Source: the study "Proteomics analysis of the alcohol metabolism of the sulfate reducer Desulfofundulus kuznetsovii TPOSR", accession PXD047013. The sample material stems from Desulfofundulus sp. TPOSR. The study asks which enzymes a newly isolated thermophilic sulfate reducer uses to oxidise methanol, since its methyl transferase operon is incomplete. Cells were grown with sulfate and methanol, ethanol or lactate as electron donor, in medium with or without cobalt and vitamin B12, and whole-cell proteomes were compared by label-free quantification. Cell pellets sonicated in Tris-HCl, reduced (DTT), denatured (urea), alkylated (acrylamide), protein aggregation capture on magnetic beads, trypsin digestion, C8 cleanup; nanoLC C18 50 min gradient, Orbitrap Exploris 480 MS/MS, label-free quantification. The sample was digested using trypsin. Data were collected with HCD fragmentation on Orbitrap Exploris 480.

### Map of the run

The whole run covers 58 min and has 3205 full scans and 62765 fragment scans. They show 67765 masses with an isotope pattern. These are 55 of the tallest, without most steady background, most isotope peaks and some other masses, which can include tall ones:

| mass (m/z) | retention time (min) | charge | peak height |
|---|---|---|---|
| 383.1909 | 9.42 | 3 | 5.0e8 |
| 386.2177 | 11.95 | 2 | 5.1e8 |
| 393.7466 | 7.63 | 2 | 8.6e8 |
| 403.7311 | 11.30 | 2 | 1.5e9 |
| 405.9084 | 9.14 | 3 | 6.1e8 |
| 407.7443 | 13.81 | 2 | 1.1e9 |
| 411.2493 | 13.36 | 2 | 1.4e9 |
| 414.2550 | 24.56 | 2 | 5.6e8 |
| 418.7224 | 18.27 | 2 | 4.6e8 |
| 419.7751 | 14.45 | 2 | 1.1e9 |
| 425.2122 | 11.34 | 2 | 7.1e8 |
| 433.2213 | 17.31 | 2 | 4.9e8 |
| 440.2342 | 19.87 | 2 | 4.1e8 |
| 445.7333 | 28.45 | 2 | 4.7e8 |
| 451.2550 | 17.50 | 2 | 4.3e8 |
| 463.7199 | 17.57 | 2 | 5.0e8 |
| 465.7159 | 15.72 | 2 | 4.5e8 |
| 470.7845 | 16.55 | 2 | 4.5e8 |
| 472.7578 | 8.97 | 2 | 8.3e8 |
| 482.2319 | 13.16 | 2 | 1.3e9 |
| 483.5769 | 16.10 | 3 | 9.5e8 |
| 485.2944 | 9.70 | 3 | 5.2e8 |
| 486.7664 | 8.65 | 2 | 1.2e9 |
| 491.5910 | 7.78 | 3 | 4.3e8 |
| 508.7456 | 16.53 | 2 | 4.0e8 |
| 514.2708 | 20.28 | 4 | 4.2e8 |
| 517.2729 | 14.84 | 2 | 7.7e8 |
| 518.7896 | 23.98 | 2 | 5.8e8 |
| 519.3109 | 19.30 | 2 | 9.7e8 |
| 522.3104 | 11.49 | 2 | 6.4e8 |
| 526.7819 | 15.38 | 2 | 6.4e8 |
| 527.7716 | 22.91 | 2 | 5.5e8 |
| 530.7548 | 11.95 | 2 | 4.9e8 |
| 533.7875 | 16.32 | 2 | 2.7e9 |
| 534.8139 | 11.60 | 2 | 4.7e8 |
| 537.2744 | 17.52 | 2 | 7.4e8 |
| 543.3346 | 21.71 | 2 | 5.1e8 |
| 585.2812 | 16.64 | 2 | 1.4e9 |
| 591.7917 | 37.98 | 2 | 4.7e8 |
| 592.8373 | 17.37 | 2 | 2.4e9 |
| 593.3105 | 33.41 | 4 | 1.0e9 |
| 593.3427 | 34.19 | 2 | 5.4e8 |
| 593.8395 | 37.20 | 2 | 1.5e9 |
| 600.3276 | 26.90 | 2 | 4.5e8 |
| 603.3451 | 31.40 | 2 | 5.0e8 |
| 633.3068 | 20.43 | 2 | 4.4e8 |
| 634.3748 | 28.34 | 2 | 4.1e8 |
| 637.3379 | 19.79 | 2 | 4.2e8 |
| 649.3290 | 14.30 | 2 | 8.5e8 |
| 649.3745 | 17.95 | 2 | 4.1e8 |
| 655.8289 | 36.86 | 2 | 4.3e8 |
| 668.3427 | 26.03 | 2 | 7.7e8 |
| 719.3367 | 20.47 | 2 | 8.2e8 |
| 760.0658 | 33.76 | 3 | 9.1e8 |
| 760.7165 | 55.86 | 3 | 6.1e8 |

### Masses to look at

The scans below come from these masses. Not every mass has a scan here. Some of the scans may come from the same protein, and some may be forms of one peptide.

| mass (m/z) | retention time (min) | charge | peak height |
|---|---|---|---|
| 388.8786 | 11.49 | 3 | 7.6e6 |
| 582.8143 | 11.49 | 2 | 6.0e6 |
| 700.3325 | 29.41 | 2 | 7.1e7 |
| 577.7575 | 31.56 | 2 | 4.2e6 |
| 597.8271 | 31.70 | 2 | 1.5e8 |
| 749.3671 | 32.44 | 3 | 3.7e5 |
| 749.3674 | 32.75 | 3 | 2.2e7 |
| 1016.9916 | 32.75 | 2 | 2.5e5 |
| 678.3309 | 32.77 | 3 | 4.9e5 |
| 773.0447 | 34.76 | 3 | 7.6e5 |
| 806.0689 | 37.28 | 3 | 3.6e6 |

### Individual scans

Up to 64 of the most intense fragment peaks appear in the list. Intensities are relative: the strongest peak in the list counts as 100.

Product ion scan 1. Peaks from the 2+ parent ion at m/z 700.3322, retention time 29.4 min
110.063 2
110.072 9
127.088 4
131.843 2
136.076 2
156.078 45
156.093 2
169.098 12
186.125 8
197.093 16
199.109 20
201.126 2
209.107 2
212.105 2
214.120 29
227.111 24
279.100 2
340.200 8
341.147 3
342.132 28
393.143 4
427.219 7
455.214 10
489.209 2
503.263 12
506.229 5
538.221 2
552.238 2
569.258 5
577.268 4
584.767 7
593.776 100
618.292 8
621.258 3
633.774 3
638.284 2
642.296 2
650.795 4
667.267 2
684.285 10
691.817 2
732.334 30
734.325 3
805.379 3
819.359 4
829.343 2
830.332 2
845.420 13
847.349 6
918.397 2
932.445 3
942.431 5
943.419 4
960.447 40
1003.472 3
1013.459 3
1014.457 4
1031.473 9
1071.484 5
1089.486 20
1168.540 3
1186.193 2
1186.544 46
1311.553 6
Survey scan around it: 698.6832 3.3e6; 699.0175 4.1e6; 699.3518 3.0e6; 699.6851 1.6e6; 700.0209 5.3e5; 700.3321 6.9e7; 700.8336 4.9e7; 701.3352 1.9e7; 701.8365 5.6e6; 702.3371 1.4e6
Rank 1: VNPEDINDYLAH
ID confidence: 0.99
Other contenders: n/a
From: NADH-quinone oxidoreductase subunit F (SAMN02745219_02957, A0A1M6KRM0, Desulfofundulus thermosubterraneus)
Peak annotations:
- 110.072: imm. H
- 136.076: imm. Y
- 156.078: y(1)
- 186.125: a(2)
- 197.093: b(2)-NH3
- 212.105: internal NP
- 214.120: b(2)
- 279.100: internal DY
- 340.200: y(3)
- 341.147: internal NPE
- 342.132: internal PED
- 393.143: internal NDY
- 455.214: internal PEDI
- 503.263: y(4)
- 506.229: internal INDY
- 538.221: b(5)-NH3
- 569.258: internal PEDIN
- 584.767: y(10)-H2O++
- 593.776: y(10)++
- 618.292: y(5)
- 650.795: y(11)++
- 684.285: internal PEDIND
- 691.817: p-NH3++
- 732.334: y(6)
- 845.420: y(7)
- 942.431: y(8)-H2O
- 943.419: y(8)-NH3
- 960.447: y(8)
- 1071.484: y(9)-H2O
- 1089.486: y(9)
- 1168.540: y(10)-H2O
- 1186.544: y(10)

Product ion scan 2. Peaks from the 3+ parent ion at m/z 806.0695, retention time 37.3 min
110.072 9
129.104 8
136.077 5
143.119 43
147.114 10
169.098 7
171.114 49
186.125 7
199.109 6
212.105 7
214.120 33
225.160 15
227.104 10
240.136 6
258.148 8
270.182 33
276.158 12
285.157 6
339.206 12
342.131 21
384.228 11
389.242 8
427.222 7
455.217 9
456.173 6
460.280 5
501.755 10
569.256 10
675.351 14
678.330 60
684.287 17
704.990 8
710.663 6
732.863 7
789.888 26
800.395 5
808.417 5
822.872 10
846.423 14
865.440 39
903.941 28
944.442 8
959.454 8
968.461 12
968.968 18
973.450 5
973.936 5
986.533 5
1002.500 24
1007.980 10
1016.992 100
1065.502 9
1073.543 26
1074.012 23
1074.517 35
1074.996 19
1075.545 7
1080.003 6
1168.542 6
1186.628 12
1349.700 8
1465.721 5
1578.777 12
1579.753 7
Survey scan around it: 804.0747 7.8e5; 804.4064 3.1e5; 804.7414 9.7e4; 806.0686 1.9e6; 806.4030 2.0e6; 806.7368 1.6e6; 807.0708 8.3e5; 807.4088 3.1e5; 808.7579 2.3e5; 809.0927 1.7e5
Rank 1: GLVNPEDINDYLAHGGYQALEK
ID confidence: 0.99
Other contenders: n/a
From: NADH-quinone oxidoreductase subunit F (SAMN02745219_02957, A0A1M6KRM0, Desulfofundulus thermosubterraneus)
Peak annotations:
- 110.072: imm. H
- 129.104: y(1)-H2O
- 136.077: imm. Y
- 143.119: a(2)
- 147.114: y(1)
- 171.114: b(2)
- 186.125: internal VN-CO
- 199.109: internal PE-CO
- 212.105: internal NP
- 214.120: internal VN
- 227.104: internal PE
- 258.148: y(2)-H2O
- 270.182: b(3)
- 276.158: y(2)
- 342.131: internal PED
- 384.228: b(4)
- 389.242: y(3)
- 455.217: internal PEDI
- 456.173: internal NPED
- 460.280: y(4)
- 501.755: y(9)++
- 569.256: internal PEDIN
- 675.351: y(12)++
- 684.287: internal PEDIND
- 732.863: y(13)++
- 789.888: y(14)++
- 800.395: p-NH3+++
- 808.417: y(7)
- 846.423: y(15)++
- 865.440: y(8)
- 903.941: y(16)++
- 959.454: y(17)-H2O++
- 968.461: y(17)++
- 968.968: y(17)++ isotope
- 1002.500: y(9)
- 1007.980: y(18)-H2O++
- 1016.992: y(18)++
- 1065.502: y(19)-NH3++
- 1073.543: y(10)
- 1074.012: y(19)++
- 1074.517: y(19)++ isotope
- 1186.628: y(11)
- 1349.700: y(12)
- 1578.777: y(14)

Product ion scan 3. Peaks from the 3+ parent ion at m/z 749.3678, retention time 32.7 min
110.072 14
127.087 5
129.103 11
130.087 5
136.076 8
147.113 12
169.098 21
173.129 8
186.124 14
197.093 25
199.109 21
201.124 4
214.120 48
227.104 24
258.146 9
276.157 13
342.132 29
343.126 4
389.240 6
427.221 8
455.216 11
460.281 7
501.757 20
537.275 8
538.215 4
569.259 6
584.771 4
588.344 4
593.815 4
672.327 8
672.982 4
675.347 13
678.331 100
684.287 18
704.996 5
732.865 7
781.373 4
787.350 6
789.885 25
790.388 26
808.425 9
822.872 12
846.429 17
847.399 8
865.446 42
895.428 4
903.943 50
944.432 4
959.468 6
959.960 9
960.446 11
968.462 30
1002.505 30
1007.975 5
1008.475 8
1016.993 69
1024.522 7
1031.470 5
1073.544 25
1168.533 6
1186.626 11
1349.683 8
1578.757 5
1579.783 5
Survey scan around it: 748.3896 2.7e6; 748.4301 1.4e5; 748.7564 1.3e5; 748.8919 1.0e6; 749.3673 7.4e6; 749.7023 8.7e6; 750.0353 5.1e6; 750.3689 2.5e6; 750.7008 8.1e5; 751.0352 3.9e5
Compared with scan 2, this peptide measures about 170.11 Da lighter. The peaks in common include that scan's y(12)++, y(13)++, y(14), y(14)++, y(15)++, y(16)++, y(17)++ and y(18)++. Moved by the same mass: scan 2's b(4) to 214.120 (b(2) here).
Rank 1: VNPEDINDYLAHGGYQALEK
ID confidence: 0.99
Other contenders: n/a
From: NADH-quinone oxidoreductase subunit F (SAMN02745219_02957, A0A1M6KRM0, Desulfofundulus thermosubterraneus)
Peak annotations:
- 110.072: imm. H
- 129.103: y(1)-H2O
- 130.087: y(1)-NH3
- 136.076: imm. Y
- 147.113: y(1)
- 186.124: a(2)
- 197.093: b(2)-NH3
- 199.109: internal PE-CO
- 214.120: b(2)
- 227.104: internal PE
- 258.146: y(2)-H2O
- 276.157: y(2)
- 342.132: internal PED
- 389.240: y(3)
- 455.216: internal PEDI
- 460.281: y(4)
- 501.757: y(9)++
- 537.275: y(10)++
- 538.215: b(5)-NH3
- 569.259: internal PEDIN
- 588.344: y(5)
- 593.815: y(11)++
- 675.347: y(12)++
- 678.331: y(18)+++
- 684.287: internal PEDIND
- 732.865: y(13)++
- 781.373: y(14)-NH3++
- 789.885: y(14)++
- 790.388: y(14)++ isotope
- 808.425: y(7)
- 846.429: y(15)++
- 865.446: y(8)
- 895.428: y(16)-NH3++
- 903.943: y(16)++
- 968.462: y(17)++
- 1002.505: y(9)
- 1007.975: y(18)-H2O++
- 1008.475: y(18)-NH3++
- 1016.993: y(18)++
- 1073.544: y(10)
- 1186.626: y(11)
- 1349.683: y(12)
- 1578.757: y(14)

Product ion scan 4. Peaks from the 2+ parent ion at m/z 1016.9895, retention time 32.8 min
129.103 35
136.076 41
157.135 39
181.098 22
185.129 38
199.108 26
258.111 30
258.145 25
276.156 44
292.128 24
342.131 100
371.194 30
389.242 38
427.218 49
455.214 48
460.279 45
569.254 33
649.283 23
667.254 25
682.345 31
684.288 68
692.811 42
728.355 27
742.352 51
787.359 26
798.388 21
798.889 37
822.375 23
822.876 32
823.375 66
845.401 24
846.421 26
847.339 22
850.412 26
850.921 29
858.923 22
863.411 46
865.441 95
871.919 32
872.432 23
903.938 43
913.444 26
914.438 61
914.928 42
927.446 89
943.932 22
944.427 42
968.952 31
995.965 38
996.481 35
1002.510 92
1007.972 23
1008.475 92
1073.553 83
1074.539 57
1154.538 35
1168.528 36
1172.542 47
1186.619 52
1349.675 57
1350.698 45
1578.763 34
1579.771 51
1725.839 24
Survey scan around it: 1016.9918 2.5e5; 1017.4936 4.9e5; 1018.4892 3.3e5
Compared with scan 3, the neutral mass is about 213.12 Da lighter. The two peak together, so the shorter may have broken off the longer in the ion source. Shared peaks include scan 3's y(8), y(9), y(10), y(11), y(12), y(14), y(15)++ and y(16)++.
Rank 1: PEDINDYLAHGGYQALEK
ID confidence: 0.99
Other contenders: n/a
From: NADH-quinone oxidoreductase subunit F (SAMN02745219_02957, A0A1M6KRM0, Desulfofundulus thermosubterraneus)
Peak annotations:
- 129.103: y(1)-H2O
- 136.076: imm. Y
- 157.135: internal LA-CO
- 185.129: internal LA
- 199.108: a(2)
- 258.145: y(2)-H2O
- 276.156: y(2)
- 292.128: internal YQ
- 342.131: b(3)
- 389.242: y(3)
- 427.218: a(4)
- 455.214: b(4)
- 460.279: y(4)
- 569.254: b(5)
- 667.254: b(6)-NH3
- 684.288: b(6)
- 787.359: b(14)++
- 822.876: b(15)++
- 846.421: y(15)++
- 847.339: b(7)
- 865.441: y(8)
- 903.938: y(16)++
- 943.932: b(17)++
- 944.427: b(17)++ isotope
- 1002.510: y(9)
- 1007.972: p-H2O++
- 1008.475: p-NH3++
- 1073.553: y(10)
- 1168.528: b(10)
- 1186.619: y(11)
- 1349.675: y(12)
- 1578.763: y(14)
- 1579.771: y(14) isotope

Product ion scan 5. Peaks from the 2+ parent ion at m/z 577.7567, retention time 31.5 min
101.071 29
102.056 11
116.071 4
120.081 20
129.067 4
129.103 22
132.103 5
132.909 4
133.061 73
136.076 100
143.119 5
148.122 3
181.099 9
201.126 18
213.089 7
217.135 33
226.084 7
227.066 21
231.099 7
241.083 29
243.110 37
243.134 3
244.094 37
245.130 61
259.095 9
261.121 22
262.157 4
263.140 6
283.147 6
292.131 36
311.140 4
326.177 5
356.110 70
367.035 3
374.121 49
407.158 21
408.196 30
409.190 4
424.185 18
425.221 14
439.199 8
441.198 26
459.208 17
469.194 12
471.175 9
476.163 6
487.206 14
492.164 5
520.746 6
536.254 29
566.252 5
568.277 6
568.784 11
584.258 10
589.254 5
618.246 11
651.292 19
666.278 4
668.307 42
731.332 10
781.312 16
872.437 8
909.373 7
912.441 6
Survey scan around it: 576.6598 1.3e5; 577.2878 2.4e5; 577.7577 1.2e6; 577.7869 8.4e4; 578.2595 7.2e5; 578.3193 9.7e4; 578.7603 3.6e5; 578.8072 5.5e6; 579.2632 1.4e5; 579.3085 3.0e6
Rank 1: EEDIPFYQN
ID confidence: 0.99
Other contenders: n/a
From: NADH-quinone oxidoreductase subunit F (SAMN02745219_02957, A0A1M6KRM0, Desulfofundulus thermosubterraneus)
Peak annotations:
- 101.071: imm. Q
- 102.056: a(1)
- 120.081: imm. F
- 133.061: y(1)
- 136.076: imm. Y
- 217.135: internal PF-CO
- 231.099: a(2)
- 241.083: b(2)-H2O
- 243.110: y(2)-H2O
- 244.094: y(2)-NH3
- 245.130: internal PF
- 259.095: b(2)
- 261.121: y(2)
- 283.147: internal FY-CO
- 292.131: internal YQ
- 311.140: internal FY
- 356.110: b(3)-H2O
- 374.121: b(3)
- 407.158: y(3)-NH3
- 408.196: internal PFY
- 424.185: y(3)
- 439.199: internal FYQ
- 459.208: a(4)
- 469.194: b(4)-H2O
- 487.206: b(4)
- 536.254: internal PFYQ
- 566.252: b(5)-H2O
- 584.258: b(5)
- 668.307: y(5)
- 731.332: b(6)

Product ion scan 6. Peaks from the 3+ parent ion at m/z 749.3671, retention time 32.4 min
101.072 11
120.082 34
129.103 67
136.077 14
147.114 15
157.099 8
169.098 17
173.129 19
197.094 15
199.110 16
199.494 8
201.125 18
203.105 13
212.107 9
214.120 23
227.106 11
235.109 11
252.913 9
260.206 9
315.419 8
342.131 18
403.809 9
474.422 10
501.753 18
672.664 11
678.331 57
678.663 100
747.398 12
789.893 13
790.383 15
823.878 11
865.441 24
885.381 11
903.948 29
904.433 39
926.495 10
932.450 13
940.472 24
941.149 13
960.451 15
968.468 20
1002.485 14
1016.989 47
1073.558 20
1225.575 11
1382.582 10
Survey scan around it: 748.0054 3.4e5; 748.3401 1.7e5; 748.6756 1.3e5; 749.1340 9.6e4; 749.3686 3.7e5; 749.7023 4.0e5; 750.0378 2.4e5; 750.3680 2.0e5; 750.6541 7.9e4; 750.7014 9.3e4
Same precursor as scan 3 and at about the same time. The peaks in common include that scan's y(9), y(9)++, y(10), y(14)++, y(16)++, y(17)++, y(18)++ and y(18)+++.
Rank 1: VNPEDINDYLAHGGYQALEK
ID confidence: 0.90
Other contenders: n/a
From: NADH-quinone oxidoreductase subunit F (SAMN02745219_02957, A0A1M6KRM0, Desulfofundulus thermosubterraneus)
Peak annotations:
- 101.072: imm. Q
- 129.103: y(1)-H2O
- 136.077: imm. Y
- 147.114: y(1)
- 197.094: b(2)-NH3
- 214.120: b(2)
- 342.131: internal PED
- 501.753: y(9)++
- 678.331: y(18)+++
- 678.663: y(18)+++ isotope
- 789.893: y(14)++
- 865.441: y(8)
- 885.381: b(16)-NH3++
- 903.948: y(16)++
- 968.468: y(17)++
- 1002.485: y(9)
- 1016.989: y(18)++
- 1073.558: y(10)

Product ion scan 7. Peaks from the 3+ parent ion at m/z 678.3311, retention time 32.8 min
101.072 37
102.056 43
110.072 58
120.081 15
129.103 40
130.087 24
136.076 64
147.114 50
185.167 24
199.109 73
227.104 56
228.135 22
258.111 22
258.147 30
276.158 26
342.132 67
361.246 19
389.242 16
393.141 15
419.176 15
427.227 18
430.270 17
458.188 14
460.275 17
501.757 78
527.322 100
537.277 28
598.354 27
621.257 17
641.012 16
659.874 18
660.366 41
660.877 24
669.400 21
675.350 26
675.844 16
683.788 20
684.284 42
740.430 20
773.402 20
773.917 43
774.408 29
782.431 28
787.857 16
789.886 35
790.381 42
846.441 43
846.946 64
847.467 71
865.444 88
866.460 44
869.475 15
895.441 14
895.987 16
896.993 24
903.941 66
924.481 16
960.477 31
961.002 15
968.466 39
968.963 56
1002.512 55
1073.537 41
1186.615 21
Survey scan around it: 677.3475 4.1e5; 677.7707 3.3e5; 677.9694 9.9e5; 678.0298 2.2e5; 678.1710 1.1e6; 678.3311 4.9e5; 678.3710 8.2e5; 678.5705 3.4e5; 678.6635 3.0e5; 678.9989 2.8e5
The same neutral mass as scan 4, in a different charge state and at about the same time. The peaks in common include that scan's y(2), y(3), y(4), y(8), y(9), y(10), y(11) and y(16)++.
Rank 1: PEDINDYLAHGGYQALEK
ID confidence: 0.99
Other contenders: n/a
From: NADH-quinone oxidoreductase subunit F (SAMN02745219_02957, A0A1M6KRM0, Desulfofundulus thermosubterraneus)
Peak annotations:
- 101.072: imm. Q
- 102.056: imm. E
- 110.072: imm. H
- 129.103: y(1)-H2O
- 130.087: y(1)-NH3
- 136.076: imm. Y
- 147.114: y(1)
- 199.109: a(2)
- 227.104: b(2)
- 228.135: internal IN
- 258.147: y(2)-H2O
- 276.158: y(2)
- 342.132: b(3)
- 389.242: y(3)
- 393.141: internal NDY
- 458.188: internal DIND
- 460.275: y(4)
- 501.757: y(9)++
- 537.277: y(10)++
- 675.350: y(12)++
- 684.284: b(6)
- 789.886: y(14)++
- 790.381: y(14)++ isotope
- 846.441: y(15)++
- 846.946: y(15)++ isotope
- 865.444: y(8)
- 895.441: y(16)-NH3++
- 903.941: y(16)++
- 968.466: y(17)++
- 968.963: y(17)++ isotope
- 1002.512: y(9)
- 1073.537: y(10)
- 1186.615: y(11)

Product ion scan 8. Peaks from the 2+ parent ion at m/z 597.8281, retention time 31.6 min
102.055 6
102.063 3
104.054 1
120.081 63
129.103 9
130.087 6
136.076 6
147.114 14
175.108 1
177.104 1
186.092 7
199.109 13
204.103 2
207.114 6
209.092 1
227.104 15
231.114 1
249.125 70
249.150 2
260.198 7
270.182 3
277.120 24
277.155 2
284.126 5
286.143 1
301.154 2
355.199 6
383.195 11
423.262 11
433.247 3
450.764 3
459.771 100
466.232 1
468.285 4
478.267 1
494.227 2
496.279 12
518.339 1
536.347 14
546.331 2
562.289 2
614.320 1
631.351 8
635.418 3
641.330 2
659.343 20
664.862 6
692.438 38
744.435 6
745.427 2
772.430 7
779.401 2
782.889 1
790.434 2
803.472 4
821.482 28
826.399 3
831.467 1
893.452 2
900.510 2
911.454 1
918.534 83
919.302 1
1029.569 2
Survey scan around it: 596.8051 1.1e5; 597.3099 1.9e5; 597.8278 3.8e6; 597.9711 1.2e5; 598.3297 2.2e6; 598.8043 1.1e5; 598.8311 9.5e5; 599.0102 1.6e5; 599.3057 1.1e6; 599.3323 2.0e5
Rank 1: FEPEGVLYLK
ID confidence: 0.99
Other contenders: n/a
From: NADH-quinone oxidoreductase subunit F (SAMN02745219_02957, A0A1M6KRM0, Desulfofundulus thermosubterraneus)
Peak annotations:
- 102.055: imm. E
- 120.081: imm. F
- 129.103: y(1)-H2O
- 130.087: y(1)-NH3
- 136.076: imm. Y
- 147.114: y(1)
- 199.109: internal EP-CO
- 209.092: internal EP-H2O
- 227.104: internal EP
- 249.125: a(2)
- 260.198: y(2)
- 270.182: internal GVL
- 277.120: b(2)
- 277.155: internal LY
- 284.126: internal PEG
- 286.143: internal EGV
- 383.195: internal PEGV
- 423.262: y(3)
- 433.247: internal GVLY
- 450.764: y(8)-H2O++
- 459.771: y(8)++
- 496.279: internal PEGVL
- 518.339: y(4)-H2O
- 536.347: y(4)
- 635.418: y(5)
- 659.343: internal PEGVLY
- 692.438: y(6)
- 803.472: y(7)-H2O
- 821.482: y(7)
- 918.534: y(8)
- 1029.569: y(9)-H2O

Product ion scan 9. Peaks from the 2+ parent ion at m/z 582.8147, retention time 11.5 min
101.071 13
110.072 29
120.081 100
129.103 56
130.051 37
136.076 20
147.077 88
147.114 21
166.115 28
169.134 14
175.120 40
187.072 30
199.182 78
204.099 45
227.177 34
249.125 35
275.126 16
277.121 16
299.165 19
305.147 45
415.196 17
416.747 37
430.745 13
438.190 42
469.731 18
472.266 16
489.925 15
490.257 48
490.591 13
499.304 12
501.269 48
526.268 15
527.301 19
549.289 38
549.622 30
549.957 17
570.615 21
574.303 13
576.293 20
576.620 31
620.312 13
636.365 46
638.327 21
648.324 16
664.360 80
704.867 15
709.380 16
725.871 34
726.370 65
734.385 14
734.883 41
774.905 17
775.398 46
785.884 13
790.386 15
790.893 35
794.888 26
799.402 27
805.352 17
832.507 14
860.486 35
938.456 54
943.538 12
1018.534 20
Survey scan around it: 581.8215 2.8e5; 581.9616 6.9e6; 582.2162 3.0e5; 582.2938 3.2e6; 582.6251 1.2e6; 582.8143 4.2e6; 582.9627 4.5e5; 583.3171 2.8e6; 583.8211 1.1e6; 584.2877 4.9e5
Rank 1: LLYHHPVTGQ
ID confidence: 0.99
Other contenders: n/a
From: NADH-quinone oxidoreductase subunit F (SAMN02745219_02957, A0A1M6KRM0, Desulfofundulus thermosubterraneus)
Peak annotations:
- 101.071: imm. Q
- 110.072: imm. H
- 130.051: y(1)-NH3
- 136.076: imm. Y
- 147.077: y(1)
- 187.072: y(2)-NH3
- 199.182: a(2)
- 204.099: y(2)
- 227.177: b(2)
- 275.126: internal HH
- 305.147: y(3)
- 430.745: b(7)++
- 438.190: internal YHH
- 469.731: y(8)++
- 472.266: b(8)-H2O++
- 499.304: a(4)
- 501.269: y(5)
- 526.268: y(9)++
- 527.301: b(4)
- 574.303: p-NH3++
- 636.365: a(5)
- 638.327: y(6)
- 664.360: b(5)
- 860.486: b(7)
- 938.456: y(8)

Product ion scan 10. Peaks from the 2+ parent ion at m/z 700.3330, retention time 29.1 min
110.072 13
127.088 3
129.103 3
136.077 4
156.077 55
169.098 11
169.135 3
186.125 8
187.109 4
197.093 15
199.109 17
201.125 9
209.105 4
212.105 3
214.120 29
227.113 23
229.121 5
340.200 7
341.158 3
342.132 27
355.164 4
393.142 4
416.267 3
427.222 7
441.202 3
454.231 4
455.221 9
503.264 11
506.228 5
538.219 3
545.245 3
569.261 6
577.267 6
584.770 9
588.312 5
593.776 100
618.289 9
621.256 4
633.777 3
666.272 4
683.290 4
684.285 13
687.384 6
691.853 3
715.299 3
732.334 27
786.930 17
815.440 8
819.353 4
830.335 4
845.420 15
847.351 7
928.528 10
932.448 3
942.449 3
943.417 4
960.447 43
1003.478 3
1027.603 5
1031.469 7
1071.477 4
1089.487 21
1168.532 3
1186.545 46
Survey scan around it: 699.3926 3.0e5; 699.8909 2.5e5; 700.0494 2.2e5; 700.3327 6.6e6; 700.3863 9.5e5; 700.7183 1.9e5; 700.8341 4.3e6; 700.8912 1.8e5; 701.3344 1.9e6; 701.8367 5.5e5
Same precursor as scan 1 and at about the same time. The peaks in common include that scan's y(4), y(5), y(6), y(7), y(8), y(9), y(10) and y(10)++.
Rank 1: VNPEDINDYLAH
ID confidence: 0.99
Other contenders: n/a
From: NADH-quinone oxidoreductase subunit F (SAMN02745219_02957, A0A1M6KRM0, Desulfofundulus thermosubterraneus)
Peak annotations:
- 110.072: imm. H
- 136.077: imm. Y
- 156.077: y(1)
- 186.125: a(2)
- 197.093: b(2)-NH3
- 201.125: internal DI-CO
- 209.105: y(2)-H2O
- 212.105: internal NP
- 214.120: b(2)
- 227.113: y(2)
- 229.121: internal DI
- 340.200: y(3)
- 342.132: internal PED
- 393.142: internal NDY
- 503.264: y(4)
- 506.228: internal INDY
- 538.219: b(5)-NH3
- 545.245: y(9)++
- 569.261: internal PEDIN
- 584.770: y(10)-H2O++
- 593.776: y(10)++
- 618.289: y(5)
- 684.285: internal PEDIND
- 732.334: y(6)
- 845.420: y(7)
- 943.417: y(8)-NH3
- 960.447: y(8)
- 1071.477: y(9)-H2O
- 1089.487: y(9)
- 1168.532: y(10)-H2O
- 1186.545: y(10)

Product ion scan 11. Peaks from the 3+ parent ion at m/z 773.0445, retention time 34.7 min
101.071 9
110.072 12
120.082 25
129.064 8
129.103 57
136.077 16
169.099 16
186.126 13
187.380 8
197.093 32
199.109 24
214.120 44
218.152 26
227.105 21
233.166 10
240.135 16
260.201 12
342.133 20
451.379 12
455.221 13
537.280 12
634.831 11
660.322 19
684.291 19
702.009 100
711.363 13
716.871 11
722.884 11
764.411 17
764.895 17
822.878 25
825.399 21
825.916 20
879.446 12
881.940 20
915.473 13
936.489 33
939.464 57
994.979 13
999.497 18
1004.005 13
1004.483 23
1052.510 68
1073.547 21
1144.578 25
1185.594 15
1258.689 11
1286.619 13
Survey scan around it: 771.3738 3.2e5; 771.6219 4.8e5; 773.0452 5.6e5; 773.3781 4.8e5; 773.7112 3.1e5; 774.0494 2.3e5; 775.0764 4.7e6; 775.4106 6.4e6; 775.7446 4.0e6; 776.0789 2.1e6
Against scan 3, the neutral mass is about 71.03 Da heavier. Shared peaks include scan 3's b(2). Moved by the same mass, divided by the ion's charge: that scan's y(7) to 879.446 (y(8) here), y(8) to 936.489 (y(9) here), y(9) to 1073.547 (y(10) here), y(9)++ to 537.280 (y(10)++ here), y(10) to 1144.578 (y(11) here).
Rank 1: VNPEDINDYLAHGGYQALEKA
ID confidence: 0.90
Other contenders: n/a
From: a variant or close relative of NADH-quinone oxidoreductase subunit F (SAMN02745219_02957, A0A1M6KRM0, Desulfofundulus thermosubterraneus)
Peak annotations:
- 101.071: imm. Q
- 110.072: imm. H
- 136.077: imm. Y
- 186.126: a(2)
- 197.093: b(2)-NH3
- 199.109: internal PE-CO
- 214.120: b(2)
- 218.152: y(2)
- 227.105: internal PE
- 342.133: internal PED
- 537.280: y(10)++
- 684.291: internal PEDIND
- 702.009: y(19)+++
- 825.399: y(15)++
- 879.446: y(8)
- 881.940: y(16)++
- 936.489: y(9)
- 939.464: y(17)++
- 994.979: y(18)-H2O++
- 1052.510: y(19)++
- 1073.547: y(10)
- 1144.578: y(11)

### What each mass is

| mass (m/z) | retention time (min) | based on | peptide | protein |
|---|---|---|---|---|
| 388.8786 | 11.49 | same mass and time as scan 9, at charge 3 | LLYHHPVTGQ | NADH-quinone oxidoreductase subunit F (A0A1M6KRM0) |
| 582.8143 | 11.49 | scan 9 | LLYHHPVTGQ | NADH-quinone oxidoreductase subunit F (A0A1M6KRM0) |
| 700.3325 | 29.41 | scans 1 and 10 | VNPEDINDYLAH | NADH-quinone oxidoreductase subunit F (A0A1M6KRM0) |
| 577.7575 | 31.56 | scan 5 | EEDIPFYQN | NADH-quinone oxidoreductase subunit F (A0A1M6KRM0) |
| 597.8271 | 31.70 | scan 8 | FEPEGVLYLK | NADH-quinone oxidoreductase subunit F (A0A1M6KRM0) |
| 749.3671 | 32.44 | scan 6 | VNPEDINDYLAHGGYQALEK | NADH-quinone oxidoreductase subunit F (A0A1M6KRM0) |
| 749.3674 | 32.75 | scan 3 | VNPEDINDYLAHGGYQALEK | NADH-quinone oxidoreductase subunit F (A0A1M6KRM0) |
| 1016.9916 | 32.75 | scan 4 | PEDINDYLAHGGYQALEK | NADH-quinone oxidoreductase subunit F (A0A1M6KRM0) |
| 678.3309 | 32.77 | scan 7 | PEDINDYLAHGGYQALEK | NADH-quinone oxidoreductase subunit F (A0A1M6KRM0) |
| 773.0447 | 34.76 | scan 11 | VNPEDINDYLAHGGYQALEKA | a variant or close relative of NADH-quinone oxidoreductase subunit F (A0A1M6KRM0) |
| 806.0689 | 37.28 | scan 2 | GLVNPEDINDYLAHGGYQALEK | NADH-quinone oxidoreductase subunit F (A0A1M6KRM0) |

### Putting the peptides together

- Scans 1, 2, 3, 4, 5, 6, 7, 8, 9, 10 and 11: 8 peptides of NADH-quinone oxidoreductase subunit F (SAMN02745219_02957, A0A1M6KRM0, Desulfofundulus thermosubterraneus) or of its close relatives.